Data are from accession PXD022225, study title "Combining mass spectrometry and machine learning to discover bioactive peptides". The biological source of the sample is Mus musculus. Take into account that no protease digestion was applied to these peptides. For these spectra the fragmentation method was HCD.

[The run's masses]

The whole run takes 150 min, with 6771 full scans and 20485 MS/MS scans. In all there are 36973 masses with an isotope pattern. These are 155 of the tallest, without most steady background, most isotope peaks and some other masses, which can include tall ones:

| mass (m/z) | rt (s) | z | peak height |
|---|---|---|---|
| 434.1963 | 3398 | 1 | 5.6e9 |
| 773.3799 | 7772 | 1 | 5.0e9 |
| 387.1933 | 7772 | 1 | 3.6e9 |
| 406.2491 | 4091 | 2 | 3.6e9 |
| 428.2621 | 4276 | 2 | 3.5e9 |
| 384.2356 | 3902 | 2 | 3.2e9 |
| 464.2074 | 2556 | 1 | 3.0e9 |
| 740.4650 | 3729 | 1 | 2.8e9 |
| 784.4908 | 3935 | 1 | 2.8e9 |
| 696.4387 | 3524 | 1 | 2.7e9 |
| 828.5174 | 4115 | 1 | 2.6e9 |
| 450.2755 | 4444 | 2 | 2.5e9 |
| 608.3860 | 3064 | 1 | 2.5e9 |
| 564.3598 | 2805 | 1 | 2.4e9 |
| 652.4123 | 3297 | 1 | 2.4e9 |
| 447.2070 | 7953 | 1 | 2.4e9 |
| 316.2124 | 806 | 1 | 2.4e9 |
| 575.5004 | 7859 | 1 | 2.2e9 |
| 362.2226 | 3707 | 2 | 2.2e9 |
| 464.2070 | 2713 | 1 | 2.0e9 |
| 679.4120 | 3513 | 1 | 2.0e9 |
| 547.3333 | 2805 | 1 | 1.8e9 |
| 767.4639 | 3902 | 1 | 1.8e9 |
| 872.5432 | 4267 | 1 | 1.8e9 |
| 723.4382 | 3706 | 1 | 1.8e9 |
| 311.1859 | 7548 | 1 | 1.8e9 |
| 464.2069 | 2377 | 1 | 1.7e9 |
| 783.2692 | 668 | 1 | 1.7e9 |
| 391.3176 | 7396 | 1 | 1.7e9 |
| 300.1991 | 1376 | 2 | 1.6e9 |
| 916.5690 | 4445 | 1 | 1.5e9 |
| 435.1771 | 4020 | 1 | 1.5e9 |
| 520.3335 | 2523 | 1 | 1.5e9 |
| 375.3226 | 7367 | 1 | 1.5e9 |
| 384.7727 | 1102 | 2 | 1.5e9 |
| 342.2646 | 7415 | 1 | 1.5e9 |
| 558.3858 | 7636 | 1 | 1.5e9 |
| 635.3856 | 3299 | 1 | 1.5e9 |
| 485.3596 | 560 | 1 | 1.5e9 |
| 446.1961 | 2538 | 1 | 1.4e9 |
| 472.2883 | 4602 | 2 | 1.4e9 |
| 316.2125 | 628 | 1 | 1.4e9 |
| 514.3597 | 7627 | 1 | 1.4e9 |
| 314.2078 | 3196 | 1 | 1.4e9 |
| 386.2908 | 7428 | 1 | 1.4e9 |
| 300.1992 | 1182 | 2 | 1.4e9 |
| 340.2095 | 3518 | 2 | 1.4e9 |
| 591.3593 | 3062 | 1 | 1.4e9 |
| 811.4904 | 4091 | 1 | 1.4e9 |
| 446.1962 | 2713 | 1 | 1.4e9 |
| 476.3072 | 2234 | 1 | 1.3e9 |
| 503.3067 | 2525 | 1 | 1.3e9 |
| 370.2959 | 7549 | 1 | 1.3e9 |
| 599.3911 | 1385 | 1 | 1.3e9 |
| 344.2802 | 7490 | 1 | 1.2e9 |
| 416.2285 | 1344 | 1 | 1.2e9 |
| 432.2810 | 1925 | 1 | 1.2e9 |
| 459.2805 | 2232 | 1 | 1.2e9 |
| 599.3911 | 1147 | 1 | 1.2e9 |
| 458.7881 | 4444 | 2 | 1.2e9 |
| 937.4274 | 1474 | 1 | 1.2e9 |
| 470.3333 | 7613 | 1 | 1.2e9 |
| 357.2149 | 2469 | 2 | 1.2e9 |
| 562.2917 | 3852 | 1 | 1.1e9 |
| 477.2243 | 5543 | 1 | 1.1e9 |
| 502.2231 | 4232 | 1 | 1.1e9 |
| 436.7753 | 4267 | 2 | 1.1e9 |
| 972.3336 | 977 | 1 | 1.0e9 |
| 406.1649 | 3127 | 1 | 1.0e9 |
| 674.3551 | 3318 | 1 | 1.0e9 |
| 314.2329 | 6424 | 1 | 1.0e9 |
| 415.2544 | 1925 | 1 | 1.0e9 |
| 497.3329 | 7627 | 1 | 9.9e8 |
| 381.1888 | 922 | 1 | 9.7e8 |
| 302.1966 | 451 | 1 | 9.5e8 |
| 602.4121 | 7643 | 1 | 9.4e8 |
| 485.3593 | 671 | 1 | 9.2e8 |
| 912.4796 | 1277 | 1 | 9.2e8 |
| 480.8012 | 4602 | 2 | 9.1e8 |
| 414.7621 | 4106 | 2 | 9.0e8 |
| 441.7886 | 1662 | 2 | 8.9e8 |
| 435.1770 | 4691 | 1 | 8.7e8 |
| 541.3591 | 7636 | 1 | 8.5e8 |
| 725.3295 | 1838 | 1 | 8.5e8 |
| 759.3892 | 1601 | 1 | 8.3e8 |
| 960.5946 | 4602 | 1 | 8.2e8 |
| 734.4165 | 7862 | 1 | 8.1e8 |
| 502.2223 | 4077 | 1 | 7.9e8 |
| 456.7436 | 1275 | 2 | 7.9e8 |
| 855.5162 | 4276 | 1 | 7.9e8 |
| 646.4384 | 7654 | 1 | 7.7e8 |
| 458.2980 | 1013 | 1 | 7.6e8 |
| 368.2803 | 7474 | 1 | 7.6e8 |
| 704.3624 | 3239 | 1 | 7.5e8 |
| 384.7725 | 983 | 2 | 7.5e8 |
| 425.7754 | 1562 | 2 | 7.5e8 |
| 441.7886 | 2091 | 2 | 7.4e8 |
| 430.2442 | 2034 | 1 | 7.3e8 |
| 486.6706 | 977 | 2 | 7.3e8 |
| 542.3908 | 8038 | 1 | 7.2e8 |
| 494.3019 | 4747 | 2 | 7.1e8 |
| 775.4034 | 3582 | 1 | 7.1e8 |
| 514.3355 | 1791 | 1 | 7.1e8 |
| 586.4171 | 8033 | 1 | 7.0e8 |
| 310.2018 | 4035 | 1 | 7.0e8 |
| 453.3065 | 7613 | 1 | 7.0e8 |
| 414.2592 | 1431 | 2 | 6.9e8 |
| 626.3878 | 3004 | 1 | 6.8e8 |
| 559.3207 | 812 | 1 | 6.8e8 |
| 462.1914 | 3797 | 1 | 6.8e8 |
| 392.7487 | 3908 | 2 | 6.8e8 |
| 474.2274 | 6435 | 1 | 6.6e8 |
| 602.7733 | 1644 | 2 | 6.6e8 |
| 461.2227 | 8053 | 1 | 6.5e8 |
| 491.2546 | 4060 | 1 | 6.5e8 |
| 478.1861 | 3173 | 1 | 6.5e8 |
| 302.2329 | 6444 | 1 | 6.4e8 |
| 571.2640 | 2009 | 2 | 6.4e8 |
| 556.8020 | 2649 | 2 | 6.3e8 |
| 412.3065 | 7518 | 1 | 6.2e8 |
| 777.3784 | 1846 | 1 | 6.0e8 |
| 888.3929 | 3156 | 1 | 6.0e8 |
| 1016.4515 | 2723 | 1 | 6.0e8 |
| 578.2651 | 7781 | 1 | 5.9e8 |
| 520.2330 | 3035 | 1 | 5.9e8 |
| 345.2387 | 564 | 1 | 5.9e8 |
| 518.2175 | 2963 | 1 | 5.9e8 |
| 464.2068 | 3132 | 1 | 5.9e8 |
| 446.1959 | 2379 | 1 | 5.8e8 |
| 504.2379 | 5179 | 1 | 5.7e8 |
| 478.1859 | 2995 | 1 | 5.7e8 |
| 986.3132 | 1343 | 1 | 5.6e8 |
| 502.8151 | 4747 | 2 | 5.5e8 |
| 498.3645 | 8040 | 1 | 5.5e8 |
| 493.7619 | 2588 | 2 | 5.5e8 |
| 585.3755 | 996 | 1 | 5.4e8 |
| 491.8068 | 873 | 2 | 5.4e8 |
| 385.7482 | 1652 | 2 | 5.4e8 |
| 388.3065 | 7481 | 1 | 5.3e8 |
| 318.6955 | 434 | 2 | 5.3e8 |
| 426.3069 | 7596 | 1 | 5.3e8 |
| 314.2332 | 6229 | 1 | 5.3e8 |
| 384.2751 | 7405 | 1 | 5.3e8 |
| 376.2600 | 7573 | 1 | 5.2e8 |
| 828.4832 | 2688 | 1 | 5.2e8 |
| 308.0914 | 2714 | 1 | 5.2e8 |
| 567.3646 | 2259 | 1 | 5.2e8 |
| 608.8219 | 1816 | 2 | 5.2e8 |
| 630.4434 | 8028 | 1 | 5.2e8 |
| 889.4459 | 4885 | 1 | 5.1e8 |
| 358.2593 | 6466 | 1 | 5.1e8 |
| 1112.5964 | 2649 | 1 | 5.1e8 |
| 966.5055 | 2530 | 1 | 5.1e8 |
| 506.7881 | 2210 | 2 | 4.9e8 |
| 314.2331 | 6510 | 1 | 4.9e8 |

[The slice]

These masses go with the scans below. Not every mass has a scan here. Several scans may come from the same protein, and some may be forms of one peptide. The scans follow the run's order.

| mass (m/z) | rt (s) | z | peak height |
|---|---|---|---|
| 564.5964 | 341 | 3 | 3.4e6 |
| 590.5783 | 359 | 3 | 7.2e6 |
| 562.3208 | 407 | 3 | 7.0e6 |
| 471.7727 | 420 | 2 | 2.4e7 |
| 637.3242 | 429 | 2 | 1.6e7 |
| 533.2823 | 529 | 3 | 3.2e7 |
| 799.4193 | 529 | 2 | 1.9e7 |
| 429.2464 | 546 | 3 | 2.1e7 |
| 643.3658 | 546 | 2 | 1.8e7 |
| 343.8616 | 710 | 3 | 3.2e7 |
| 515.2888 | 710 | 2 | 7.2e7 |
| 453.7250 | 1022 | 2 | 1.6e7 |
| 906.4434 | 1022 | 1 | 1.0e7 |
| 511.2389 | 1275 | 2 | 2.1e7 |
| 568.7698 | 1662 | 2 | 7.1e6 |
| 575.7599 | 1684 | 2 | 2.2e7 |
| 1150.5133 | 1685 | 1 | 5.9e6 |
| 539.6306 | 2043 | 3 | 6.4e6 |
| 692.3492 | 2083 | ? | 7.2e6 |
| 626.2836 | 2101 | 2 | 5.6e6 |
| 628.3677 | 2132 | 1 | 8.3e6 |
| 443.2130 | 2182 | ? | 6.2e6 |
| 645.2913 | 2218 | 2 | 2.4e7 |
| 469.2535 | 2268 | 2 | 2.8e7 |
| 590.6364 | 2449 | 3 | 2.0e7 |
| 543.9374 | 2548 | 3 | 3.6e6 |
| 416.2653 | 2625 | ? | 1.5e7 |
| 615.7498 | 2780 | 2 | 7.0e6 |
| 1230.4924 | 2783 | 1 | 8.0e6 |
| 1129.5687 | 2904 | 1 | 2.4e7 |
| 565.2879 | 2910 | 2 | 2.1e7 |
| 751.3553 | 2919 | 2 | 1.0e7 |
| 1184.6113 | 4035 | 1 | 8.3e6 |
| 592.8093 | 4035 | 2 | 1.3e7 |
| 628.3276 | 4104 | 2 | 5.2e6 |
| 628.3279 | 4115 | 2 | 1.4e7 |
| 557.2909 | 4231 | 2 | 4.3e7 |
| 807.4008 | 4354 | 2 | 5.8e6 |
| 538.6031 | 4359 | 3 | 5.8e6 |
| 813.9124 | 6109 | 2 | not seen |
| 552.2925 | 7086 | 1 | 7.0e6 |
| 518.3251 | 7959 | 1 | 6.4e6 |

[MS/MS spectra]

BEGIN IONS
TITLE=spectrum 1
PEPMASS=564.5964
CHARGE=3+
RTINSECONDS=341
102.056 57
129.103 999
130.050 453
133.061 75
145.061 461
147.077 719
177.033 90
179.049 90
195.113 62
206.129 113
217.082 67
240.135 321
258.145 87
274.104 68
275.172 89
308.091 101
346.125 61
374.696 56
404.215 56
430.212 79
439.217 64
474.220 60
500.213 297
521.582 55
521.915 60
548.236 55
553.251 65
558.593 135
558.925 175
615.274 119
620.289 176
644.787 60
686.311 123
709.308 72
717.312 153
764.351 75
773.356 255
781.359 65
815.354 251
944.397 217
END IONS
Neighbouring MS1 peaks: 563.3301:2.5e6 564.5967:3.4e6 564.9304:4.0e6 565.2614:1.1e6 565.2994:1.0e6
Peak labels: 147.077 [y1+] | 130.050 [y1-NH3+] | 773.356 [b13++] | 815.354 [b7+] | 944.397 [b8+] | 620.289 [y5+] | 558.925 [precursor-NH3+++] | 558.593 [precursor-H2O+++] | 686.311 [b6+] | 615.274 [b5+] | 275.172 [y2+] | 258.145 [y2-NH3+] | 430.212 [y7-H2O++] | 764.351 [b13-H2O++] | 709.308 [b12++] | 217.082 [SE internal] | 439.217 [y7++] | 346.125 [SEE internal] | 521.915 [y13+++ isotope] | 644.787 [b11++] | 474.220 [EEKS internal] | 102.056 [a1+] | 404.215 [y3+] | 374.696 [y6++] | 521.582 [y13+++]
Hits:
1. EAREEAEEKSEEKQ (near certain)

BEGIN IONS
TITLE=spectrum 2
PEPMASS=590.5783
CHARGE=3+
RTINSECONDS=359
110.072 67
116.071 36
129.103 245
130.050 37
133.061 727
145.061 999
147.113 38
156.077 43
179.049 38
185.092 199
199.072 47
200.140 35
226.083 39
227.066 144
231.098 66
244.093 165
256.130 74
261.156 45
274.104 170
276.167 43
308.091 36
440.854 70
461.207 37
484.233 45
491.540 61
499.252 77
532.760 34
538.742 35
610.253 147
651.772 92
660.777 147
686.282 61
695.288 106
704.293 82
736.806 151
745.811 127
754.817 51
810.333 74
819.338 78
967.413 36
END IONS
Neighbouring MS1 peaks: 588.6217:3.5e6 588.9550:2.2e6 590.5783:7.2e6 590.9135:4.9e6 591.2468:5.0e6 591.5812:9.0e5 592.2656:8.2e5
Peak labels: 133.061 [y1+] | 185.092 [b2+] | 244.093 [y2-H2O+] | 610.253 [b11++] | 660.777 [b12++] | 745.811 [b14-H2O++] | 695.288 [b13-H2O++] | 651.772 [b12-H2O++] | 704.293 [b13++] | 819.338 [b15++] | 499.252 [b5+] | 256.130 [b3+] | 810.333 [b15-H2O++] | 110.072 [imm H] | 231.098 [TE internal] | 754.817 [b14++] | 967.413 [b9+] | 200.140 [AK internal]
Hits:
1. (ac)-AAAKDSHEDHDTSTEN (near certain)

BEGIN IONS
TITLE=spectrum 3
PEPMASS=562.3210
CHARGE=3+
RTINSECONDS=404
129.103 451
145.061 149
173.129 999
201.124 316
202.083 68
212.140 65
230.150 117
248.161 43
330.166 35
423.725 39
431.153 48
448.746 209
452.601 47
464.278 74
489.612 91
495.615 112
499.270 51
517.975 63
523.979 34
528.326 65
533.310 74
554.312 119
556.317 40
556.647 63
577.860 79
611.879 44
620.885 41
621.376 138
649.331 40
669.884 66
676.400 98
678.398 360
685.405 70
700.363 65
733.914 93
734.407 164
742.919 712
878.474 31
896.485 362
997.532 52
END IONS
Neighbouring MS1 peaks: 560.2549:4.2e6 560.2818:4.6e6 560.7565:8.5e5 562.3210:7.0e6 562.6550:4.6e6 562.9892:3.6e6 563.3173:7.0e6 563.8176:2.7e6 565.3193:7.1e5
Peak labels: 173.129 [a2+] | 742.919 [y12++] | 678.398 [y11++] | 201.124 [b2+] | 734.407 [y12-NH3++] | 621.376 [y10++] | 495.615 [y12+++] | 733.914 [y12-H2O++] | 577.860 [y9++] | 464.278 [y7++] | 533.310 [y13+++] | 202.083 [NS internal] | 669.884 [y11-NH3++] | 528.326 [y8++] | 556.647 [precursor-NH3+++] | 452.601 [y11+++] | 556.317 [precursor-H2O+++] | 330.166 [b3+]
Hits:
1. SLENSVKPRKQRKD (very likely)

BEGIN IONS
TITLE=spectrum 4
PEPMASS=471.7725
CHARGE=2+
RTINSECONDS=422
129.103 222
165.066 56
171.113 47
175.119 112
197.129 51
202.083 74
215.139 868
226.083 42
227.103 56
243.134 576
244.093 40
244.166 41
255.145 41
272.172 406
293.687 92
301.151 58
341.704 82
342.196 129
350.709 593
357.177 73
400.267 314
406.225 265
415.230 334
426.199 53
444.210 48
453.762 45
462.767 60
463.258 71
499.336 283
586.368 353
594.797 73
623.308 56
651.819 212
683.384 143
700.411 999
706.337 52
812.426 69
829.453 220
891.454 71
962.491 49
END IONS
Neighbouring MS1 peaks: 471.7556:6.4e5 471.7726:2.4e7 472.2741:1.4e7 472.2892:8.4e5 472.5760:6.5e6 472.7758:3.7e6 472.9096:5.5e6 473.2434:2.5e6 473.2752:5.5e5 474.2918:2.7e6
Peak labels: 700.411 [y6+] | 215.139 [a2+] | 350.709 [y6++] | 243.134 [b2+] | 272.172 [y2+] | 586.368 [y5+] | 415.230 [y7++] | 400.267 [y3+] | 499.336 [y4+] | 406.225 [y7-H2O++] | 829.453 [y7+] | 683.384 [y6-NH3+] | 342.196 [y6-NH3++] | 175.119 [y1+] | 293.687 [y5++] | 341.704 [y6-H2O++] | 202.083 [NS internal] | 357.177 [b3+] | 463.258 [precursor-NH3++] | 812.426 [y7-NH3+] | 462.767 [precursor-H2O++] | 301.151 [NSV internal] | 426.199 [b4-H2O+] | 444.210 [b4+] | 226.083 [EN-H2O internal] | 255.145 [y2-NH3+] | 244.093 [EN internal]
Hits:
1. LENSVKPR (near certain)

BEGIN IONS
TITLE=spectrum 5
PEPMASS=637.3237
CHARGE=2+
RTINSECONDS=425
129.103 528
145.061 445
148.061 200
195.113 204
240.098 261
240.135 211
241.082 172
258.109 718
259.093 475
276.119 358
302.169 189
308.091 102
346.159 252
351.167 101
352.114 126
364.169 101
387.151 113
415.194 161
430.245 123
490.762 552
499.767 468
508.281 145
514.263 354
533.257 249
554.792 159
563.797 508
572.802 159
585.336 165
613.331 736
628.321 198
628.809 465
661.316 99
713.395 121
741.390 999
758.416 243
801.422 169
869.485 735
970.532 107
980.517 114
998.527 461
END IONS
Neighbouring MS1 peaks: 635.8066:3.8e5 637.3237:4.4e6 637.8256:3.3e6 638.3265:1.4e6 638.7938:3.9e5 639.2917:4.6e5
Peak labels: 741.390 [b6+] | 613.331 [b5+] | 869.485 [b7+] | 258.109 [y2-H2O+] | 490.762 [b8-H2O++] | 563.797 [b9++] | 259.093 [y2-NH3+] | 499.767 [b8++] | 628.809 [precursor-NH3++] | 998.527 [b8+] | 276.119 [y2+] | 514.263 [b4+] | 533.257 [y4+] | 148.061 [y1+] | 628.321 [precursor-H2O++] | 585.336 [a5+] | 415.194 [b3+] | 554.792 [b9-H2O++] | 713.395 [a6+] | 980.517 [b8-H2O+] | 387.151 [y3-H2O+] | 970.532 [a8+] | 661.316 [y5+]
Hits:
1. REEVVQKEQE (near certain)

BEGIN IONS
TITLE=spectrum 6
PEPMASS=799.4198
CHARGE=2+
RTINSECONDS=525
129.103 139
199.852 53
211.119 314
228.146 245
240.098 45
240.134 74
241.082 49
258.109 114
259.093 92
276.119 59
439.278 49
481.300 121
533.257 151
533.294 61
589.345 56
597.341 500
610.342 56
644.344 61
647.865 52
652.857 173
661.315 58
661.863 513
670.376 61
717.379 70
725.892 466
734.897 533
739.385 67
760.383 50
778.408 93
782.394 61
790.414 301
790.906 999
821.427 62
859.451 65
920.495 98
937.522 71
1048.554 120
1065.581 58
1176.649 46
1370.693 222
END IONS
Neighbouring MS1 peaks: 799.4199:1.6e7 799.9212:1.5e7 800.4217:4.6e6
Against scan 5, the neutral mass is about 324.19 Da heavier. The peaks in common include that scan's y2+, y4+ and y5+. Moved by the same mass, divided by the ion's charge: scan 5's b3+ to 739.385 (b6+ here), b5+ to 937.522 (b8+ here), b6+ to 1065.581 (b9+ here), b8++ to 661.863 (b11++ here), b9++ to 725.892 (b12++ here).
Peak labels: 790.906 [precursor-NH3++] | 661.863 [b11++] | 597.341 [b10++] | 725.892 [b12++] | 211.119 [b2-NH3+] | 790.414 [precursor-H2O++] | 228.146 [b2+] | 1370.693 [y11+] | 652.857 [b11-H2O++] | 533.257 [y4+] | 481.300 [b4+] | 1048.554 [b9-NH3+] | 258.109 [y2-H2O+] | 920.495 [b8-NH3+] | 259.093 [y2-NH3+] | 937.522 [b8+] | 717.379 [b12-NH3++] | 739.385 [b6+] | 859.451 [y7+] | 821.427 [b7-NH3+] | 533.294 [b9++] | 276.119 [y2+] | 1065.581 [b9+] | 661.315 [y5+] | 610.342 [b5+] | 760.383 [y6+] | 1176.649 [b10-NH3+]
Hits:
1. ARPREEVVQKEQE (near certain)

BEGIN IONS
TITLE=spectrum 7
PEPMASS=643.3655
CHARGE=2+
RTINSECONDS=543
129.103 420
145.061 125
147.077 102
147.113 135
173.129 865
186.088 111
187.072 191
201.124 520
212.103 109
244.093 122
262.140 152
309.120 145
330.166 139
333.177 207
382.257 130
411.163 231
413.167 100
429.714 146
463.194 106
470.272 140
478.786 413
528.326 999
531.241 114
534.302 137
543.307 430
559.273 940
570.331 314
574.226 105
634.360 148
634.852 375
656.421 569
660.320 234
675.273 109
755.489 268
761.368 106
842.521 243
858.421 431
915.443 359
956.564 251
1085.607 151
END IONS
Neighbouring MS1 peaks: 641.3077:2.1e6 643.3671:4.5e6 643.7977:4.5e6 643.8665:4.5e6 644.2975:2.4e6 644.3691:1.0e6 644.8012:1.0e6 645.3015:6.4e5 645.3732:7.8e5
Against scan 3, this peptide measures about 399.22 Da lighter. Shared peaks include scan 3's b2+ and b3+. Shifted by that mass, divided by the ion's charge: scan 3's y11++ to 478.786 (y8++ here), y12++ to 543.307 (y9++ here).
Peak labels: 528.326 [y4+] | 173.129 [a2+] | 656.421 [y5+] | 201.124 [b2+] | 543.307 [y9++] | 478.786 [y8++] | 634.852 [precursor-NH3++] | 570.331 [b10++] | 755.489 [y6+] | 956.564 [y8+] | 842.521 [y7+] | 1085.607 [y9+] | 634.360 [precursor-H2O++] | 470.272 [y8-NH3++] | 330.166 [b3+] | 534.302 [y9-H2O++] | 382.257 [KPR internal] | 244.093 [EN internal] | 531.241 [b5+] | 147.077 [y1+]
Hits:
1. SLENSVKPRKQ (near certain)

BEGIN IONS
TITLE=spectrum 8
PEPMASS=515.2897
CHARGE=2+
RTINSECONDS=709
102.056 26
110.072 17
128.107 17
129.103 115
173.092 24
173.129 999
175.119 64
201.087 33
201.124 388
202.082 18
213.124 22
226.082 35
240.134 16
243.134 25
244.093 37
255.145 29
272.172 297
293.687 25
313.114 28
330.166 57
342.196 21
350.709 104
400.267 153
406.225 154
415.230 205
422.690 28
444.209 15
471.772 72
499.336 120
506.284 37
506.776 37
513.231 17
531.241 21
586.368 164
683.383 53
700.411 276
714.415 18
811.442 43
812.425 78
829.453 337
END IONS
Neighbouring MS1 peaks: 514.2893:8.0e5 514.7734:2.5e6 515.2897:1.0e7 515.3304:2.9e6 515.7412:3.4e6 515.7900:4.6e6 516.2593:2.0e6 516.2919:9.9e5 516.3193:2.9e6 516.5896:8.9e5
Relative to scan 4, this peptide measures about 87.03 Da heavier. Shared peaks include scan 4's y3+, y4+, y5+, y5++, y6+, y6++, y7+ and y7++. Shifted by that mass: that scan's b2+ to 330.166 (b3+ here), b3+ to 444.209 (b4+ here), b4+ to 531.241 (b5+ here).
Peak labels: 173.129 [a2+] | 201.124 [b2+] | 829.453 [y7+] | 272.172 [y2+] | 700.411 [y6+] | 415.230 [y7++] | 586.368 [y5+] | 406.225 [y7-H2O++] | 400.267 [y3+] | 499.336 [y4+] | 350.709 [y6++] | 812.425 [y7-NH3+] | 471.772 [y8++] | 175.119 [y1+] | 330.166 [b3+] | 683.383 [y6-NH3+] | 811.442 [y7-H2O+] | 244.093 [EN internal] | 506.776 [precursor-NH3++] | 506.284 [precursor-H2O++] | 226.082 [EN-H2O internal] | 255.145 [y2-NH3+] | 102.056 [imm E] | 243.134 [LE internal] | 293.687 [y5++] | 531.241 [b5+] | 342.196 [y6-NH3++] | 202.082 [NS internal] | 513.231 [b5-H2O+] | 444.209 [b4+]
Hits:
1. SLENSVKPR (near certain)

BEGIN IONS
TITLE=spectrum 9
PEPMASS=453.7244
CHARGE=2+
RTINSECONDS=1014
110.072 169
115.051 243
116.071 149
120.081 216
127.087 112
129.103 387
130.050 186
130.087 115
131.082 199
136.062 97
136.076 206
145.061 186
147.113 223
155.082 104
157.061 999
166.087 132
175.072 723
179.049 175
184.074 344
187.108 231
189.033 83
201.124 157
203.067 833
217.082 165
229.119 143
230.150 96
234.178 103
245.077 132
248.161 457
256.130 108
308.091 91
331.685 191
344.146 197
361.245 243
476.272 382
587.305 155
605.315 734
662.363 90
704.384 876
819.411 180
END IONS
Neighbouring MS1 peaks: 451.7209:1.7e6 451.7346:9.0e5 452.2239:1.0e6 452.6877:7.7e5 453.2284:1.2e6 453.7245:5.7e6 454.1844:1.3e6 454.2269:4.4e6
Peak labels: 704.384 [y6+] | 203.067 [b2+] | 605.315 [y5+] | 175.072 [a2+] | 248.161 [y2+] | 129.103 [y1-H2O+] | 476.272 [y4+] | 361.245 [y3+] | 147.113 [y1+] | 344.146 [DVE internal] | 819.411 [y7+] | 217.082 [ED-CO internal] | 201.124 [VE-CO internal] | 587.305 [y5-H2O+] | 229.119 [VE internal] | 245.077 [ED internal] | 130.087 [y1-NH3+] | 230.150 [y2-H2O+]
Hits:
1. SDVEDLTK (near certain)

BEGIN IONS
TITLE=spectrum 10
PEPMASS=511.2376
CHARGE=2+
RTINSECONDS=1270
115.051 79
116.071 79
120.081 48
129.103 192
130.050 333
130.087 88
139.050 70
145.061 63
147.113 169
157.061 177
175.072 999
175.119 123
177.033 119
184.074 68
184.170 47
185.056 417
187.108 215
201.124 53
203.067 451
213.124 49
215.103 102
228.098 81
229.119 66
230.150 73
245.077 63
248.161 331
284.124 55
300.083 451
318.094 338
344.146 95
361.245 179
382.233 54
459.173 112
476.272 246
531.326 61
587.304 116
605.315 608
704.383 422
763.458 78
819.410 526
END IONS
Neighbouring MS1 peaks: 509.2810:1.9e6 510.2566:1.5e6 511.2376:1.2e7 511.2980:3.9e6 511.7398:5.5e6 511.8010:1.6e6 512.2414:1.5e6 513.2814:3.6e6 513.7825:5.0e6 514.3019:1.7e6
Compared with scan 9, this peptide measures about 115.03 Da heavier. Recurring here: that scan's y1+, y2+, y3+, y4+, y5+, y6+ and y7+. Shifted by that mass: that scan's b2+ to 318.094 (b3+ here).
Peak labels: 175.072 [a2+] | 605.315 [y5+] | 819.410 [y7+] | 300.083 [b3-H2O+] | 203.067 [b2+] | 704.383 [y6+] | 185.056 [b2-H2O+] | 318.094 [b3+] | 248.161 [y2+] | 476.272 [y4+] | 187.108 [DV-CO internal] | 129.103 [y1-H2O+] | 361.245 [y3+] | 147.113 [y1+] | 587.304 [y5-H2O+] | 459.173 [DVED internal] | 215.103 [DV internal] | 344.146 [DVE internal] | 130.087 [y1-NH3+] | 230.150 [y2-H2O+] | 229.119 [VE internal] | 245.077 [ED internal] | 201.124 [VE-CO internal]
Hits:
1. DSDVEDLTK (near certain)

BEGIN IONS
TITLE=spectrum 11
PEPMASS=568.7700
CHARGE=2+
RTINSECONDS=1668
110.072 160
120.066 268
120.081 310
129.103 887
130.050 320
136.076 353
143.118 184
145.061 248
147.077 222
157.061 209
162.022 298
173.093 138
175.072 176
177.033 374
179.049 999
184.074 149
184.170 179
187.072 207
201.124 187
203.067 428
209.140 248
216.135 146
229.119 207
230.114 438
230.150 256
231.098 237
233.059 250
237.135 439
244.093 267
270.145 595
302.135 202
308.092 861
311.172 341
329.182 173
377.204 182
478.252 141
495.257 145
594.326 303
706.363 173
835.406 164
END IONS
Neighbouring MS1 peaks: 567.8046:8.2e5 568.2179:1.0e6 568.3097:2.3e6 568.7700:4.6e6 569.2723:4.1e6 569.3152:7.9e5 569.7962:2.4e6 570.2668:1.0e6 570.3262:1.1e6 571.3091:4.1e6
Relative to scan 9, the neutral mass is about 230.09 Da heavier. Recurring here: scan 9's b2+. Shifted by that mass: scan 9's y1+ to 377.204 (y3+ here), y2+ to 478.252 (y4+ here), y4+ to 706.363 (y6+ here), y5+ to 835.406 (y7+ here).
Peak labels: 203.067 [b2+] | 120.066 [y1+] | 231.098 [y2-H2O+] | 302.135 [b3+] | 377.204 [y3+] | 175.072 [a2+] | 706.363 [y6+] | 835.406 [y7+] | 478.252 [y4+]
Hits:
1. SDVEDLTKET (near certain)

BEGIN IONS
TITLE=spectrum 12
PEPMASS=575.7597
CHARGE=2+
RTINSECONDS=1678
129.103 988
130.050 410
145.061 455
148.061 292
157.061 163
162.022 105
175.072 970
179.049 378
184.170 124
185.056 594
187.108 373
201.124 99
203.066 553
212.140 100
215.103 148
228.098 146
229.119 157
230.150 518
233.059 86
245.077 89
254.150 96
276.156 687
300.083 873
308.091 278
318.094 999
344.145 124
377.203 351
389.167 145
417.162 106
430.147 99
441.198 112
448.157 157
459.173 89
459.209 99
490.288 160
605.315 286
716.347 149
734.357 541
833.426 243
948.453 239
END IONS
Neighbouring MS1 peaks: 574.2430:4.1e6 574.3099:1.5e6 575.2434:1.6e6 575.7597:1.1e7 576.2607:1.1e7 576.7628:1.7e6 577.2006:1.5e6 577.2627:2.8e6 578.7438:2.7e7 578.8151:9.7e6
Compared with scan 10, this peptide measures about 129.04 Da heavier. The peaks in common include scan 10's b2+ and b3+. Shifted by that mass: scan 10's y1+ to 276.156 (y2+ here), y2+ to 377.203 (y3+ here), y3+ to 490.288 (y4+ here), y4+ to 605.315 (y5+ here), y5+ to 734.357 (y6+ here).
Peak labels: 318.094 [b3+] | 175.072 [a2+] | 300.083 [b3-H2O+] | 276.156 [y2+] | 185.056 [b2-H2O+] | 203.066 [b2+] | 734.357 [y6+] | 230.150 [TK internal] | 130.050 [y1-H2O+] | 187.108 [DV-CO internal] | 377.203 [y3+] | 148.061 [y1+] | 605.315 [y5+] | 833.426 [y7+] | 948.453 [y8+] | 490.288 [y4+] | 229.119 [VE internal] | 716.347 [y6-H2O+] | 215.103 [DV internal] | 389.167 [a4+] | 344.145 [DVE internal] | 417.162 [b4+] | 212.140 [TK-H2O internal] | 459.209 [EDLT internal] | 201.124 [VE-CO internal] | 245.077 [ED internal] | 459.173 [DVED internal]
Hits:
1. DSDVEDLTKE (near certain)

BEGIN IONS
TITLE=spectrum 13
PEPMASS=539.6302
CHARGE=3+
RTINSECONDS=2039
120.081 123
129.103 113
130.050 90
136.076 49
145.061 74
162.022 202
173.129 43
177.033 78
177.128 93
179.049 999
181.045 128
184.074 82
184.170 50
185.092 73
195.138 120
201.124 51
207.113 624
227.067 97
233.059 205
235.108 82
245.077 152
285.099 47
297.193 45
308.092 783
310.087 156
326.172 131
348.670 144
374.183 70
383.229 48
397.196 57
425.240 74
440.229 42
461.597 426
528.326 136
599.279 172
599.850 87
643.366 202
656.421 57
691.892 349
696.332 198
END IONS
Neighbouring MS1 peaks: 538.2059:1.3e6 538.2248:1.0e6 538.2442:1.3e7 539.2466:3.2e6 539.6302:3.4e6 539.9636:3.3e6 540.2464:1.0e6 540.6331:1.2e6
Peak labels: 207.113 [a2+] | 461.597 [y12+++] | 691.892 [y12++] | 643.366 [y11++] | 528.326 [y4+] | 120.081 [imm F] | 130.050 [y1-NH3+] | 599.850 [y10++] | 235.108 [b2+] | 656.421 [y5+]
Hits:
1. SFPSLENSVKPRKQ (very likely)

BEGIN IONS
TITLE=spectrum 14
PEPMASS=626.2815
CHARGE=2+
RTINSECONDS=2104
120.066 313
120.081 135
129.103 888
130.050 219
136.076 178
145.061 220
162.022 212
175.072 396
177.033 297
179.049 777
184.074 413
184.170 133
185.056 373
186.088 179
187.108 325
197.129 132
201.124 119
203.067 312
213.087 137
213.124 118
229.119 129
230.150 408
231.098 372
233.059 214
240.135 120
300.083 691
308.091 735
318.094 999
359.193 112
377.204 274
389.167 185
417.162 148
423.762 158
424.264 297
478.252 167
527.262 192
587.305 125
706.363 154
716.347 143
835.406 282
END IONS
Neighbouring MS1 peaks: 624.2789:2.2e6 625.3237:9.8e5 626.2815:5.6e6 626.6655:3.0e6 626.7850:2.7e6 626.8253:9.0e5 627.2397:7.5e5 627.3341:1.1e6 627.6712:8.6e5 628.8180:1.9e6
Against scan 12, the neutral mass is about 101.04 Da heavier. Recurring here: that scan's b2+, b3+ and b4+. Shifted by that mass: that scan's y2+ to 377.204 (y3+ here), y3+ to 478.252 (y4+ here), y5+ to 706.363 (y6+ here), y6+ to 835.406 (y7+ here).
Peak labels: 318.094 [b3+] | 300.083 [b3-H2O+] | 175.072 [a2+] | 185.056 [b2-H2O+] | 231.098 [y2-H2O+] | 120.066 [y1+] | 203.067 [b2+] | 835.406 [y7+] | 377.204 [y3+] | 389.167 [a4+] | 478.252 [y4+] | 706.363 [y6+] | 417.162 [b4+] | 359.193 [y3-H2O+]
Hits:
1. DSDVEDLTKET (near certain)

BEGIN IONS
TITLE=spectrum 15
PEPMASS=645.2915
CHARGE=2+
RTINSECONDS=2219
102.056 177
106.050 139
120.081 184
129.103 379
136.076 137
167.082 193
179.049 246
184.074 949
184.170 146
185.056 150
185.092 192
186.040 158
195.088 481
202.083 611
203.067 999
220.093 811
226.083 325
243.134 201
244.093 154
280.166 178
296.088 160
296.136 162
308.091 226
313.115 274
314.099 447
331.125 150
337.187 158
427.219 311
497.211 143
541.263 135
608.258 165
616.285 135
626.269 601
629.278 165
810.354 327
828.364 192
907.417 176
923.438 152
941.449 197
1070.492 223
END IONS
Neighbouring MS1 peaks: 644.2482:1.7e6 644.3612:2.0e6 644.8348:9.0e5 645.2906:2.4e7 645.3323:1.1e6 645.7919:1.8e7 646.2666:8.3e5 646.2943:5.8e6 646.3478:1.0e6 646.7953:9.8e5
Peak labels: 203.067 [y2-NH3+] | 220.093 [y2+] | 202.083 [y2-H2O+] | 626.269 [b6-H2O+] | 195.088 [b2+] | 810.354 [b8-H2O+] | 226.083 [EN-H2O internal] | 427.219 [PSLE internal] | 1070.492 [b10+] | 243.134 [LE internal] | 941.449 [b9+] | 167.082 [PS-H2O internal] | 185.092 [PS internal] | 828.364 [b8+] | 120.081 [imm F] | 102.056 [imm E] | 629.278 [y6-NH3+] | 296.136 [b3+] | 244.093 [EN internal] | 923.438 [b9-H2O+] | 331.125 [y3-H2O+] | 497.211 [b5+] | 106.050 [y1+] | 541.263 [PSLEN internal]
Hits:
1. GHTNSFPSLENS (near certain)

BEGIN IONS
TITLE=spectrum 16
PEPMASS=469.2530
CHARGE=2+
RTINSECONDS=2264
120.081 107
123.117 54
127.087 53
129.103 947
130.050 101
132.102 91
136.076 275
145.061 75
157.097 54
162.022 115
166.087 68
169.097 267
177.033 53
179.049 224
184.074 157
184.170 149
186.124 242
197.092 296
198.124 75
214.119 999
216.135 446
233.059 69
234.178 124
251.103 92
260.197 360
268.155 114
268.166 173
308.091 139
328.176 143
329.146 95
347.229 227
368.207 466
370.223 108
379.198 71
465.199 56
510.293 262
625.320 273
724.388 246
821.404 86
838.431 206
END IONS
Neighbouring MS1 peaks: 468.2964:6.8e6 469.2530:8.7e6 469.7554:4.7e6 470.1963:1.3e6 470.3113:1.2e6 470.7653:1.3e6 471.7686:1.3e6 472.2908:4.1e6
Peak labels: 214.119 [b2+] | 216.135 [SK internal] | 260.197 [y2+] | 197.092 [b2-NH3+] | 136.076 [imm Y] | 625.320 [y5+] | 510.293 [y4+] | 724.388 [y6+] | 186.124 [a2+] | 347.229 [y3+] | 838.431 [y7+] | 329.146 [NVD internal] | 251.103 [YS internal] | 132.102 [y1+] | 821.404 [y7-NH3+] | 198.124 [SK-H2O internal] | 379.198 [YSK internal] | 465.199 [VDYS internal]
Hits:
1. VNVDYSKL (near certain)

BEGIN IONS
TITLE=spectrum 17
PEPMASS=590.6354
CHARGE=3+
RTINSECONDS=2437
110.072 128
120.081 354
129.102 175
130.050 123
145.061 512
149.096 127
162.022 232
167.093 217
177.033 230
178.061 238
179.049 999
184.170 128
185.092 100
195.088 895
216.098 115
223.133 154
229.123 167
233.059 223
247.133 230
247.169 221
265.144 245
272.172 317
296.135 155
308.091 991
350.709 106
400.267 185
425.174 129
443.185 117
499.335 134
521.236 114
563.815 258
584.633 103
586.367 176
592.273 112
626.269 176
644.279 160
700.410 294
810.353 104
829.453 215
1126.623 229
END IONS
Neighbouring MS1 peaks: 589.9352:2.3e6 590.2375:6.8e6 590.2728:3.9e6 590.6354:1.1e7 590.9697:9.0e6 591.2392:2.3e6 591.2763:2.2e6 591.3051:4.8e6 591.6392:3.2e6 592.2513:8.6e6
Compared with scan 15, this peptide measures about 480.32 Da heavier. Recurring here: that scan's b2+ and b3+. Shifted by that mass: that scan's y1+ to 586.367 (y5+ here), y2+ to 700.410 (y6+ here).
Peak labels: 195.088 [b2+] | 120.081 [imm F] | 272.172 [y2+] | 700.410 [y6+] | 563.815 [y10++] | 1126.623 [y10+] | 167.093 [a2+] | 829.453 [y7+] | 400.267 [y3+] | 626.269 [b6-H2O+] | 586.367 [y5+] | 644.279 [b6+] | 296.135 [b3+] | 499.335 [y4+] | 110.072 [imm H] | 216.098 [TN internal] | 350.709 [y6++] | 810.353 [b8-H2O+] | 584.633 [precursor-H2O+++] | 185.092 [PS internal]
Hits:
1. GHTNSFPSLENSVKPR (near certain)

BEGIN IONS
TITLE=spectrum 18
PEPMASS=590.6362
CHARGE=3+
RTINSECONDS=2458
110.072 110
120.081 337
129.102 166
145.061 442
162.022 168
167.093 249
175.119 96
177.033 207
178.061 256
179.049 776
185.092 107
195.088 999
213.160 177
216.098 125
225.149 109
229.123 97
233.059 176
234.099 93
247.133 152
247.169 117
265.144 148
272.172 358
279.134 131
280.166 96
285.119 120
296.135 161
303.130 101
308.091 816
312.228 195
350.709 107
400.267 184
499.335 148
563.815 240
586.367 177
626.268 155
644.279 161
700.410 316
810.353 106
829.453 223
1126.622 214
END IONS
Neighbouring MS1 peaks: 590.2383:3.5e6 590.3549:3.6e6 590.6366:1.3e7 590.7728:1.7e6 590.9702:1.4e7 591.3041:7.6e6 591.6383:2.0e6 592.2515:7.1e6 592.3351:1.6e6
Same precursor as scan 17 and at about the same time. The peaks in common include scan 17's y3+, y4+, y5+, y6+, y6++, y7+, y10+ and y10++.
Peak labels: 195.088 [b2+] | 272.172 [y2+] | 120.081 [imm F] | 700.410 [y6+] | 167.093 [a2+] | 563.815 [y10++] | 829.453 [y7+] | 1126.622 [y10+] | 400.267 [y3+] | 586.367 [y5+] | 296.135 [b3+] | 644.279 [b6+] | 626.268 [b6-H2O+] | 499.335 [y4+] | 216.098 [TN internal] | 285.119 [TNS-H2O internal] | 110.072 [imm H] | 350.709 [y6++] | 185.092 [PS internal] | 810.353 [b8-H2O+] | 303.130 [TNS internal] | 175.119 [y1+]
Hits:
1. GHTNSFPSLENSVKPR (near certain)

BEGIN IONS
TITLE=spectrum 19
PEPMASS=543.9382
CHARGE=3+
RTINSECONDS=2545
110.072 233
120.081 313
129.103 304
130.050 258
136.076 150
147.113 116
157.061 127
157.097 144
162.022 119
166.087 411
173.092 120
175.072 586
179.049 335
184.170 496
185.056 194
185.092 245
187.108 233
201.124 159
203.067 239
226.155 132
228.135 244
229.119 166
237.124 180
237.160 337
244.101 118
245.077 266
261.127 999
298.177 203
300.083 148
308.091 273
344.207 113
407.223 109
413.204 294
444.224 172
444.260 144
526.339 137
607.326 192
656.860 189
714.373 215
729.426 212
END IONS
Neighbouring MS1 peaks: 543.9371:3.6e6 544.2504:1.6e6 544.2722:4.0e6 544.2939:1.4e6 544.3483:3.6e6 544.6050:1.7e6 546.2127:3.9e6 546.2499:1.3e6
Peak labels: 175.072 [a2+] | 129.103 [y1-H2O+] | 203.067 [b2+] | 110.072 [imm H] | 714.373 [y12++] | 185.056 [b2-H2O+] | 607.326 [y10++] | 656.860 [y11++] | 300.083 [b3-H2O+] | 147.113 [y1+]
Hits:
1. DSDVEDLTKETLHK (very likely)

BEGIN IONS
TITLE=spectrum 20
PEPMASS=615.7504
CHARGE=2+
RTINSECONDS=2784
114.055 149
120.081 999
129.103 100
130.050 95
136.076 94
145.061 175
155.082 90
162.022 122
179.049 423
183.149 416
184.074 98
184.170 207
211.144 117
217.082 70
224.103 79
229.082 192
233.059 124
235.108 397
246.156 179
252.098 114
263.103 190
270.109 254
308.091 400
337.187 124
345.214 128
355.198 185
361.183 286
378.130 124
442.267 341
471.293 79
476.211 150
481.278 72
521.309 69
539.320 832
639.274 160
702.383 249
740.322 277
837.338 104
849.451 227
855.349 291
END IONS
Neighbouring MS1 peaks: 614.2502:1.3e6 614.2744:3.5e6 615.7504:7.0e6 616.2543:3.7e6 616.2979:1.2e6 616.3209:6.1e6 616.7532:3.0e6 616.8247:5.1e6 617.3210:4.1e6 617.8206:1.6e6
Peak labels: 120.081 [imm F] | 855.349 [y7+] | 361.183 [y3+] | 740.322 [y6+] | 229.082 [b2+] | 246.156 [y2+] | 639.274 [y5+] | 476.211 [y4+] | 114.055 [b1+] | 378.130 [DFD internal] | 837.338 [y7-H2O+] | 136.076 [imm Y]
Hits:
1. (ac)-ADFDTYDDRA (near certain)
Looks chimeric with: DGPIFYPPPTK/2 at m/z 616.32, with 270.109 [b3+] | 345.214 [y3+] | 442.267 [y4+] | 539.320 [y5+] | 702.383 [y6+] | 849.451 [y7+]

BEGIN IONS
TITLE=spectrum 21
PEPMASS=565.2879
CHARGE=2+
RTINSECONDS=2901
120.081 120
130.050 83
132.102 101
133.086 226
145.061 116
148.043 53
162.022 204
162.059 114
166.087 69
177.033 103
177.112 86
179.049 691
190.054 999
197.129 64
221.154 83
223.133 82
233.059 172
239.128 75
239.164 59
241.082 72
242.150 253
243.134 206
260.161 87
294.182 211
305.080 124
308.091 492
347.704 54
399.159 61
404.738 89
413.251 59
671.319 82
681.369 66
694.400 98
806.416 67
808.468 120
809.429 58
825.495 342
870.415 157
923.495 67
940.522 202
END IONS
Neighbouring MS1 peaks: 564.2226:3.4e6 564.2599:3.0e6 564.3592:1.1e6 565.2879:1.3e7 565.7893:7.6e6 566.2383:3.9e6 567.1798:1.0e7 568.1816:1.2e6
Peak labels: 190.054 [b1+] | 825.495 [y7+] | 242.150 [y2-H2O+] | 243.134 [y2-NH3+] | 940.522 [y8+] | 870.415 [b7+] | 305.080 [b2+] | 808.468 [y7-NH3+] | 162.059 [a1+] | 132.102 [y1+] | 694.400 [PLRAQQ internal] | 404.738 [y7-NH3++] | 260.161 [y2+] | 671.319 [b5+] | 241.082 [b2-CH4SO+] | 806.416 [b7-CH4SO+] | 923.495 [y8-NH3+] | 413.251 [y7++]
Hits:
1. (ac)-M(ox)DPLRAQQL (near certain)

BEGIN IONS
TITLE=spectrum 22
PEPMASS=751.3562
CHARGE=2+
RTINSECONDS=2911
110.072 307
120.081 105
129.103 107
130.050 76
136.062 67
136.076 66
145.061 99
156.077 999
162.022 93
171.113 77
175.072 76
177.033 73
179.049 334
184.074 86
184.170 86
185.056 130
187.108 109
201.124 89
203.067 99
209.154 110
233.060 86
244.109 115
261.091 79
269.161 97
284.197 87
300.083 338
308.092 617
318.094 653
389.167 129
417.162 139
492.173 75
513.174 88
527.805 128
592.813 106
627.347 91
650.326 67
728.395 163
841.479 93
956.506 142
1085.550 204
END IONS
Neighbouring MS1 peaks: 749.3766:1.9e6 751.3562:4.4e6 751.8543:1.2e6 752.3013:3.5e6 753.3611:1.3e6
Against scan 19, this peptide measures about 128.09 Da lighter. Shared peaks include that scan's b2+. Moved by the same mass, divided by the ion's charge: scan 19's y11++ to 592.813 (y10++ here), y12++ to 650.326 (y11++ here).
Peak labels: 156.077 [y1+] | 318.094 [b3+] | 300.083 [b3-H2O+] | 110.072 [imm H] | 1085.550 [y9+] | 728.395 [y6+] | 956.506 [y8+] | 417.162 [b4+] | 185.056 [b2-H2O+] | 389.167 [a4+] | 592.813 [y10++] | 203.067 [b2+] | 269.161 [y2+] | 841.479 [y7+] | 627.347 [y5+] | 175.072 [a2+] | 650.326 [y11++]
Hits:
1. DSDVEDLTKETLH (near certain)

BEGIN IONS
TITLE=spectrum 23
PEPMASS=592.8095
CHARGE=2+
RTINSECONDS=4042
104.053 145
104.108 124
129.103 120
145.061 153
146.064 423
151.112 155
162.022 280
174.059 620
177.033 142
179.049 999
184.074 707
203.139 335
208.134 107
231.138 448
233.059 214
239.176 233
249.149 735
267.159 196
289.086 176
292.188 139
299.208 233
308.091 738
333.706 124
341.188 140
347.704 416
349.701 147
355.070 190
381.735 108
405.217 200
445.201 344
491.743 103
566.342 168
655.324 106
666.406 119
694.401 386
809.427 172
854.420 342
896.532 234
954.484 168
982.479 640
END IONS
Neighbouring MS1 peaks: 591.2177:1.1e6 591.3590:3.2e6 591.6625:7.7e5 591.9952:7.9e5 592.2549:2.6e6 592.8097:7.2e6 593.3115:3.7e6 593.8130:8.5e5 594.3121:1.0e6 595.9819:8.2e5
Peak labels: 982.479 [b8+] | 174.059 [b1+] | 146.064 [a1+] | 694.401 [PLRAQQ internal] | 854.420 [b7+] | 203.139 [y2+] | 896.532 [y8+] | 289.086 [b2+] | 566.342 [PLRAQ internal] | 954.484 [a8+] | 104.053 [imm M] | 655.324 [b5+] | 491.743 [b8++]
Hits:
1. (ac)-MDPLRAQQLA (near certain)

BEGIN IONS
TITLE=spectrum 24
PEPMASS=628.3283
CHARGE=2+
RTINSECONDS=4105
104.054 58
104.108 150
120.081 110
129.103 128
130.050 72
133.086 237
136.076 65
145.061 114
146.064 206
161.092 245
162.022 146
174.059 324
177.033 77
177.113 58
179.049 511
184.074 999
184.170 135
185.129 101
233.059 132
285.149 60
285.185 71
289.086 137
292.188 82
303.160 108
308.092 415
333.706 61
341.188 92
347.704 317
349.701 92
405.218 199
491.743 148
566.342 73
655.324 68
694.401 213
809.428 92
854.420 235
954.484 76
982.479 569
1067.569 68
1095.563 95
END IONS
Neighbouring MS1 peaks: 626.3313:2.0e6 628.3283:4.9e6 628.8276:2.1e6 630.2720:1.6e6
Compared with scan 23, the neutral mass is about 71.04 Da heavier. Shared peaks include scan 23's b1+, b2+, b5+, b7+, b8+ and b8++.
Peak labels: 982.479 [b8+] | 174.059 [b1+] | 161.092 [y2+] | 854.420 [b7+] | 694.401 [PLRAQQ internal] | 146.064 [a1+] | 491.743 [b8++] | 289.086 [b2+] | 1095.563 [b9+] | 954.484 [a8+] | 566.342 [PLRAQ internal] | 655.324 [b5+] | 1067.569 [a9+] | 104.054 [imm M]
Hits:
1. (ac)-MDPLRAQQLAA (near certain)

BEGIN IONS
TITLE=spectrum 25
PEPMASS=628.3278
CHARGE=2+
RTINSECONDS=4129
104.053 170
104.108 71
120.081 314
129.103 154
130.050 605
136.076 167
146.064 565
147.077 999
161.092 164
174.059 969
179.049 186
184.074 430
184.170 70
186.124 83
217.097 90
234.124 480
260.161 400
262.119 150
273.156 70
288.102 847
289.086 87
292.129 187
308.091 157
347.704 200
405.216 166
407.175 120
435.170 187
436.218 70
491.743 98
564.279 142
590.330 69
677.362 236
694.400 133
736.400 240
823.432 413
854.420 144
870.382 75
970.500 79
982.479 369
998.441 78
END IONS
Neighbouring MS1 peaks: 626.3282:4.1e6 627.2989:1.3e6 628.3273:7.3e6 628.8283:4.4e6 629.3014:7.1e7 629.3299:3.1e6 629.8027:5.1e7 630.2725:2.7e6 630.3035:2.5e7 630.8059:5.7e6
The same precursor as scan 24 and at about the same time. The peaks in common include scan 24's b1+, b2+, b7+, b8+, b8++ and y2+.
Peak labels: 174.059 [b1+] | 146.064 [a1+] | 982.479 [b8+] | 104.053 [imm M] | 161.092 [y2+] | 854.420 [b7+] | 694.400 [PLRAQQ internal] | 491.743 [b8++] | 289.086 [b2+]
Hits:
1. (ac)-MDPLRAQQLAA (near certain)

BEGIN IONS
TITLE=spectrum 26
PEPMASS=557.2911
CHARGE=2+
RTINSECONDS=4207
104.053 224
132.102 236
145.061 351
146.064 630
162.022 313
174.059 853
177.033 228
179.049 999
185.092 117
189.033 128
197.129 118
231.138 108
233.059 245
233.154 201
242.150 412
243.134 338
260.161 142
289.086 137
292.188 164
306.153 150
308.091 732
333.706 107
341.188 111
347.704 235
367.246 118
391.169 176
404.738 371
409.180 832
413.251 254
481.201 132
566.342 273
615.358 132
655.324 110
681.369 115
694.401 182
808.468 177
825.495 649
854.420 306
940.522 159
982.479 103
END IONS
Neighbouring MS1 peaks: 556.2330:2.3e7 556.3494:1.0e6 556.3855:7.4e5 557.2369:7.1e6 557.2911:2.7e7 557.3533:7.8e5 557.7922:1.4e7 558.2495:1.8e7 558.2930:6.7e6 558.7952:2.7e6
Compared with scan 21, this peptide measures about 15.99 Da lighter. Shared peaks include scan 21's y1+, y2+, y7+, y7++ and y8+. Moved by the same mass: scan 21's b1+ to 174.059, b2+ to 289.086, b5+ to 655.324, b7+ to 854.420.
Peak labels: 174.059 [b1+] | 825.495 [y7+] | 146.064 [a1+] | 242.150 [y2-H2O+] | 404.738 [y7-NH3++] | 243.134 [y2-NH3+] | 854.420 [b7+] | 566.342 [PLRAQ internal] | 413.251 [y7++] | 132.102 [y1+] | 104.053 [imm M] | 694.401 [PLRAQQ internal] | 808.468 [y7-NH3+] | 940.522 [y8+] | 260.161 [y2+] | 289.086 [b2+] | 615.358 [y5+] | 367.246 [PLR internal] | 655.324 [b5+] | 982.479 [b8+]
Hits:
1. (ac)-MDPLRAQQL (near certain)

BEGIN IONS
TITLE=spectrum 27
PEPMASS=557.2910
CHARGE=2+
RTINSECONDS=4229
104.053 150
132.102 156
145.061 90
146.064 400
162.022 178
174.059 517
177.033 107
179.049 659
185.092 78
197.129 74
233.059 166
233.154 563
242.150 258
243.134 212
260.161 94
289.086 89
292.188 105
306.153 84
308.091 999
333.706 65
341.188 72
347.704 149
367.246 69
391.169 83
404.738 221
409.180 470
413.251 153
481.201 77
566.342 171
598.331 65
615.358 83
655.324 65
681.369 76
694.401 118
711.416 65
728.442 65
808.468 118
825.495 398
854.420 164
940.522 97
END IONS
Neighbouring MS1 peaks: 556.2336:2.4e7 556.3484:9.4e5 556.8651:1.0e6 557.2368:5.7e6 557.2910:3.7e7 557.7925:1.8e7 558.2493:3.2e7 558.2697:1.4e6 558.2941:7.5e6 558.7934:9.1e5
The same precursor as scan 26 and at about the same time. The peaks in common include that scan's b5+, b7+, y1+, y2+, y5+, y7+, y7++ and y8+.
Peak labels: 174.059 [b1+] | 146.064 [a1+] | 825.495 [y7+] | 242.150 [y2-H2O+] | 404.738 [y7-NH3++] | 243.134 [y2-NH3+] | 566.342 [PLRAQ internal] | 854.420 [b7+] | 132.102 [y1+] | 413.251 [y7++] | 104.053 [imm M] | 694.401 [PLRAQQ internal] | 808.468 [y7-NH3+] | 940.522 [y8+] | 260.161 [y2+] | 289.086 [b2+] | 615.358 [y5+] | 367.246 [PLR internal] | 655.324 [b5+] | 711.416 [y6-NH3+] | 598.331 [y5-NH3+] | 728.442 [y6+]
Hits:
1. (ac)-MDPLRAQQL (near certain)

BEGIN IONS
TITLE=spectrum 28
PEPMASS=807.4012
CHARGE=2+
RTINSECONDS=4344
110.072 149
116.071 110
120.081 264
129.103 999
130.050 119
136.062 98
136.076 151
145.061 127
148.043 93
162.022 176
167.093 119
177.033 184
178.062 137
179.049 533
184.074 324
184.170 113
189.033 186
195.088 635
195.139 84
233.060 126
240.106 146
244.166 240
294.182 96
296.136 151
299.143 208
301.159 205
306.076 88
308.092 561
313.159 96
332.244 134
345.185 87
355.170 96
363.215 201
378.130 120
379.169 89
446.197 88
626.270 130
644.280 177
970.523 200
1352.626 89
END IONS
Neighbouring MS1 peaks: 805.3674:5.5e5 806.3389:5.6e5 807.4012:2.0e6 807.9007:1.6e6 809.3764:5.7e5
Against scan 17, the neutral mass is about 156.10 Da lighter. Shared peaks include that scan's b2+, b3+ and b6+. Shifted by that mass: scan 17's y2+ to 116.071 (y1+ here), y3+ to 244.166 (y2+ here), y10+ to 970.523 (y9+ here).
Peak labels: 195.088 [b2+] | 120.081 [imm F] | 244.166 [y2+] | 970.523 [y9+] | 644.280 [b6+] | 296.136 [b3+] | 110.072 [imm H] | 626.270 [b6-H2O+] | 167.093 [a2+] | 116.071 [y1+] | 1352.626 [b13-H2O+]
Hits:
1. GHTNSFPSLENSVKP (very likely)

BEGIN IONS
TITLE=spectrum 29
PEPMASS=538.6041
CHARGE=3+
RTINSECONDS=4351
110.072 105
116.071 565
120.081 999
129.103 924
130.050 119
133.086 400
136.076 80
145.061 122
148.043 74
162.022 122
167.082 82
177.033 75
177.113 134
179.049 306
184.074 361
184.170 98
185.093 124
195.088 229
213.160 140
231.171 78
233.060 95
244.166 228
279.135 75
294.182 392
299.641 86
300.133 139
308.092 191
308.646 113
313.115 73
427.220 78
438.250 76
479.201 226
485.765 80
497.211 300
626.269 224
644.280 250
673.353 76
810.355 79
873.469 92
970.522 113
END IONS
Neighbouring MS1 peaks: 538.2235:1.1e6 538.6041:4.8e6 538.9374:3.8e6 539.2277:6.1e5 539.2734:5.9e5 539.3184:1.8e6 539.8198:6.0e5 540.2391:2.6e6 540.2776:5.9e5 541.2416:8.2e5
Same neutral mass as scan 28, in a different charge state and at about the same time. The peaks in common include scan 28's b2+, b6+, y1+, y2+ and y9+.
Peak labels: 120.081 [imm F] | 116.071 [y1+] | 497.211 [b5+] | 644.280 [b6+] | 195.088 [b2+] | 244.166 [y2+] | 479.201 [b5-H2O+] | 626.269 [b6-H2O+] | 185.093 [PS internal] | 970.522 [y9+] | 110.072 [imm H] | 873.469 [y8+] | 167.082 [PS-H2O internal] | 485.765 [y9++] | 810.355 [b8-H2O+] | 427.220 [PSLE internal] | 673.353 [y6+]
Hits:
1. GHTNSFPSLENSVKP (near certain)

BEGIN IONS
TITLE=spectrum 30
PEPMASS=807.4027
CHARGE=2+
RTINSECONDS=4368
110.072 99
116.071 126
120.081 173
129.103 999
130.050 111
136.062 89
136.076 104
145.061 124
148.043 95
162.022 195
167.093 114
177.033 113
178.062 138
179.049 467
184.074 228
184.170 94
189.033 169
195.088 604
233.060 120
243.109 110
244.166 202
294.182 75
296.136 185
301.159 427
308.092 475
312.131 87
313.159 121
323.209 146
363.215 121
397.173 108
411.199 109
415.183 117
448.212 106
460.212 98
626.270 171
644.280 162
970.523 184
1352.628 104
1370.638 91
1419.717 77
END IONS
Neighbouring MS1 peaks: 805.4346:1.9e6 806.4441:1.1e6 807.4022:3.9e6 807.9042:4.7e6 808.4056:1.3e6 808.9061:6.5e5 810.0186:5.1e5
Same neutral mass as scan 29, at another charge and at about the same time. The peaks in common include scan 29's b2+, b6+, y1+, y2+ and y9+.
Peak labels: 195.088 [b2+] | 244.166 [y2+] | 296.136 [b3+] | 970.523 [y9+] | 120.081 [imm F] | 626.270 [b6-H2O+] | 644.280 [b6+] | 116.071 [y1+] | 167.093 [a2+] | 1352.628 [b13-H2O+] | 110.072 [imm H] | 1370.638 [b13+] | 1419.717 [y13+]
Hits:
1. GHTNSFPSLENSVKP (very likely)

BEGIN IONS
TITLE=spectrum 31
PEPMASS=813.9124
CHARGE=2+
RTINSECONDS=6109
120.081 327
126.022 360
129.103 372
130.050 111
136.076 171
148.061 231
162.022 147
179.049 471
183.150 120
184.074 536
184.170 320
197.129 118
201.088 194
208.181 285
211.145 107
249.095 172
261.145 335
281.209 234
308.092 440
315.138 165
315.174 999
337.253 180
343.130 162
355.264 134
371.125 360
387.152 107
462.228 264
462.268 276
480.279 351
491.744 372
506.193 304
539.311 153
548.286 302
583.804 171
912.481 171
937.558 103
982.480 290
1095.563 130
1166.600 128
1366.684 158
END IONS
Compared with scan 24, this peptide measures about 371.17 Da heavier. Shared peaks include that scan's b8+, b8++ and b9+.
Peak labels: 491.744 [b8++] | 261.145 [y2+] | 548.286 [b9++] | 982.480 [b8+] | 148.061 [y1+] | 583.804 [b10++] | 1366.684 [b12+] | 1095.563 [b9+] | 1166.600 [b10+] | 130.050 [y1-H2O+]
Hits:
1. (ac)-MDPLRAQQLAAELE (very likely)

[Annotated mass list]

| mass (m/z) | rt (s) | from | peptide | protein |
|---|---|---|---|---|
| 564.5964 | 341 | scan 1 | EAREEAEEKSEEKQ | Ranbp1 |
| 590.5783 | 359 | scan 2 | (ac)-AAAKDSHEDHDTSTEN | Ranbp1 |
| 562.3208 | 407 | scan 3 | SLENSVKPRKQRKD | Elovl5 |
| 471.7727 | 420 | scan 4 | LENSVKPR | Elovl5 |
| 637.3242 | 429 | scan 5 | REEVVQKEQE | Eif4h |
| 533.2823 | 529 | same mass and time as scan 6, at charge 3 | ARPREEVVQKEQE | Eif4h |
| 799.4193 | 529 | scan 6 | ARPREEVVQKEQE | Eif4h |
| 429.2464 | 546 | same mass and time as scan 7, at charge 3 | SLENSVKPRKQ | Elovl5 |
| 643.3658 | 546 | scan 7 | SLENSVKPRKQ | Elovl5 |
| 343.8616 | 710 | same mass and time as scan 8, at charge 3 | SLENSVKPR | Elovl5 |
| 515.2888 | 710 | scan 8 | SLENSVKPR | Elovl5 |
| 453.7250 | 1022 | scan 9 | SDVEDLTK | Lgmn |
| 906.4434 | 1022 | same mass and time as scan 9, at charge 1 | SDVEDLTK | Lgmn |
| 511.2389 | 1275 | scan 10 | DSDVEDLTK | Lgmn |
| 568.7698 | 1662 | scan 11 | SDVEDLTKET | Lgmn |
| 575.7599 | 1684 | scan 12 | DSDVEDLTKE | Lgmn |
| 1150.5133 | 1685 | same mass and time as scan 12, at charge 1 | DSDVEDLTKE | Lgmn |
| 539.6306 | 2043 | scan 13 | SFPSLENSVKPRKQ | Elovl5 |
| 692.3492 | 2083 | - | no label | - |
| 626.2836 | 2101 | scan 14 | DSDVEDLTKET | Lgmn |
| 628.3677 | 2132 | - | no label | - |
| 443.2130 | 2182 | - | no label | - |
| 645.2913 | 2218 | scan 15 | GHTNSFPSLENS | Elovl5 |
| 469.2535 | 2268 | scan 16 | VNVDYSKL | Ndufa4 |
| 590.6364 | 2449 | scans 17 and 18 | GHTNSFPSLENSVKPR | Elovl5 |
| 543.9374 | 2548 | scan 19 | DSDVEDLTKETLHK | Lgmn |
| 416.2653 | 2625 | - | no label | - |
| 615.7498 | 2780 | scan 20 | (ac)-ADFDTYDDRA | Eif4h |
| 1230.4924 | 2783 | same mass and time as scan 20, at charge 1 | (ac)-ADFDTYDDRA | Eif4h |
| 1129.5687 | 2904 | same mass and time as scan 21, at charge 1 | (ac)-M(ox)DPLRAQQL | Timm10 |
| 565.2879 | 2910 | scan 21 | (ac)-M(ox)DPLRAQQL | Timm10 |
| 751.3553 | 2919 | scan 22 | DSDVEDLTKETLH | Lgmn |
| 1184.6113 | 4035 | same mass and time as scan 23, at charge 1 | (ac)-MDPLRAQQLA | Timm10 |
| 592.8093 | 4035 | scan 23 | (ac)-MDPLRAQQLA | Timm10 |
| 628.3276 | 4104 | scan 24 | (ac)-MDPLRAQQLAA | Timm10 |
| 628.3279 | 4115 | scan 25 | (ac)-MDPLRAQQLAA | Timm10 |
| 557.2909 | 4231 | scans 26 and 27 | (ac)-MDPLRAQQL | Timm10 |
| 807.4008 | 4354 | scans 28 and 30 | GHTNSFPSLENSVKP | Elovl5 |
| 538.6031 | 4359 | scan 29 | GHTNSFPSLENSVKP | Elovl5 |
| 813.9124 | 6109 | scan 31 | (ac)-MDPLRAQQLAAELE | Timm10 |
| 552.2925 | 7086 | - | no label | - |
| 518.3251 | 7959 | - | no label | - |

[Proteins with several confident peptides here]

- Scans 1 and 2: 2 peptides of Ran-specific GTPase-activating protein (Ranbp1, P34022). These scans cover residues 2-17 and 190-203 of its 203 residues.
- Scans 3, 4, 7, 8, 13, 15, 17, 18, 28, 29 and 30: 8 peptides of Very long chain fatty acid elongase 5 (Elovl5, Q8BHI7). These scans cover residues 279-299 of its 299 residues.
- Scans 5, 6 and 20: 3 peptides of Eukaryotic translation initiation factor 4H (Eif4h, Q9WUK2). These scans cover residues 2-11 and 236-248 of its 248 residues.
- Scans 9, 10, 11, 12, 14, 19 and 22: 7 peptides of Legumain (Lgmn, O89017). These scans cover residues 242-255 of its 435 residues.
- Scans 21, 23, 24, 25, 26, 27 and 31: 4 peptides of Mitochondrial import inner membrane translocase subunit Tim10 (Timm10, P62073). These scans cover residues 1-14 of its 90 residues.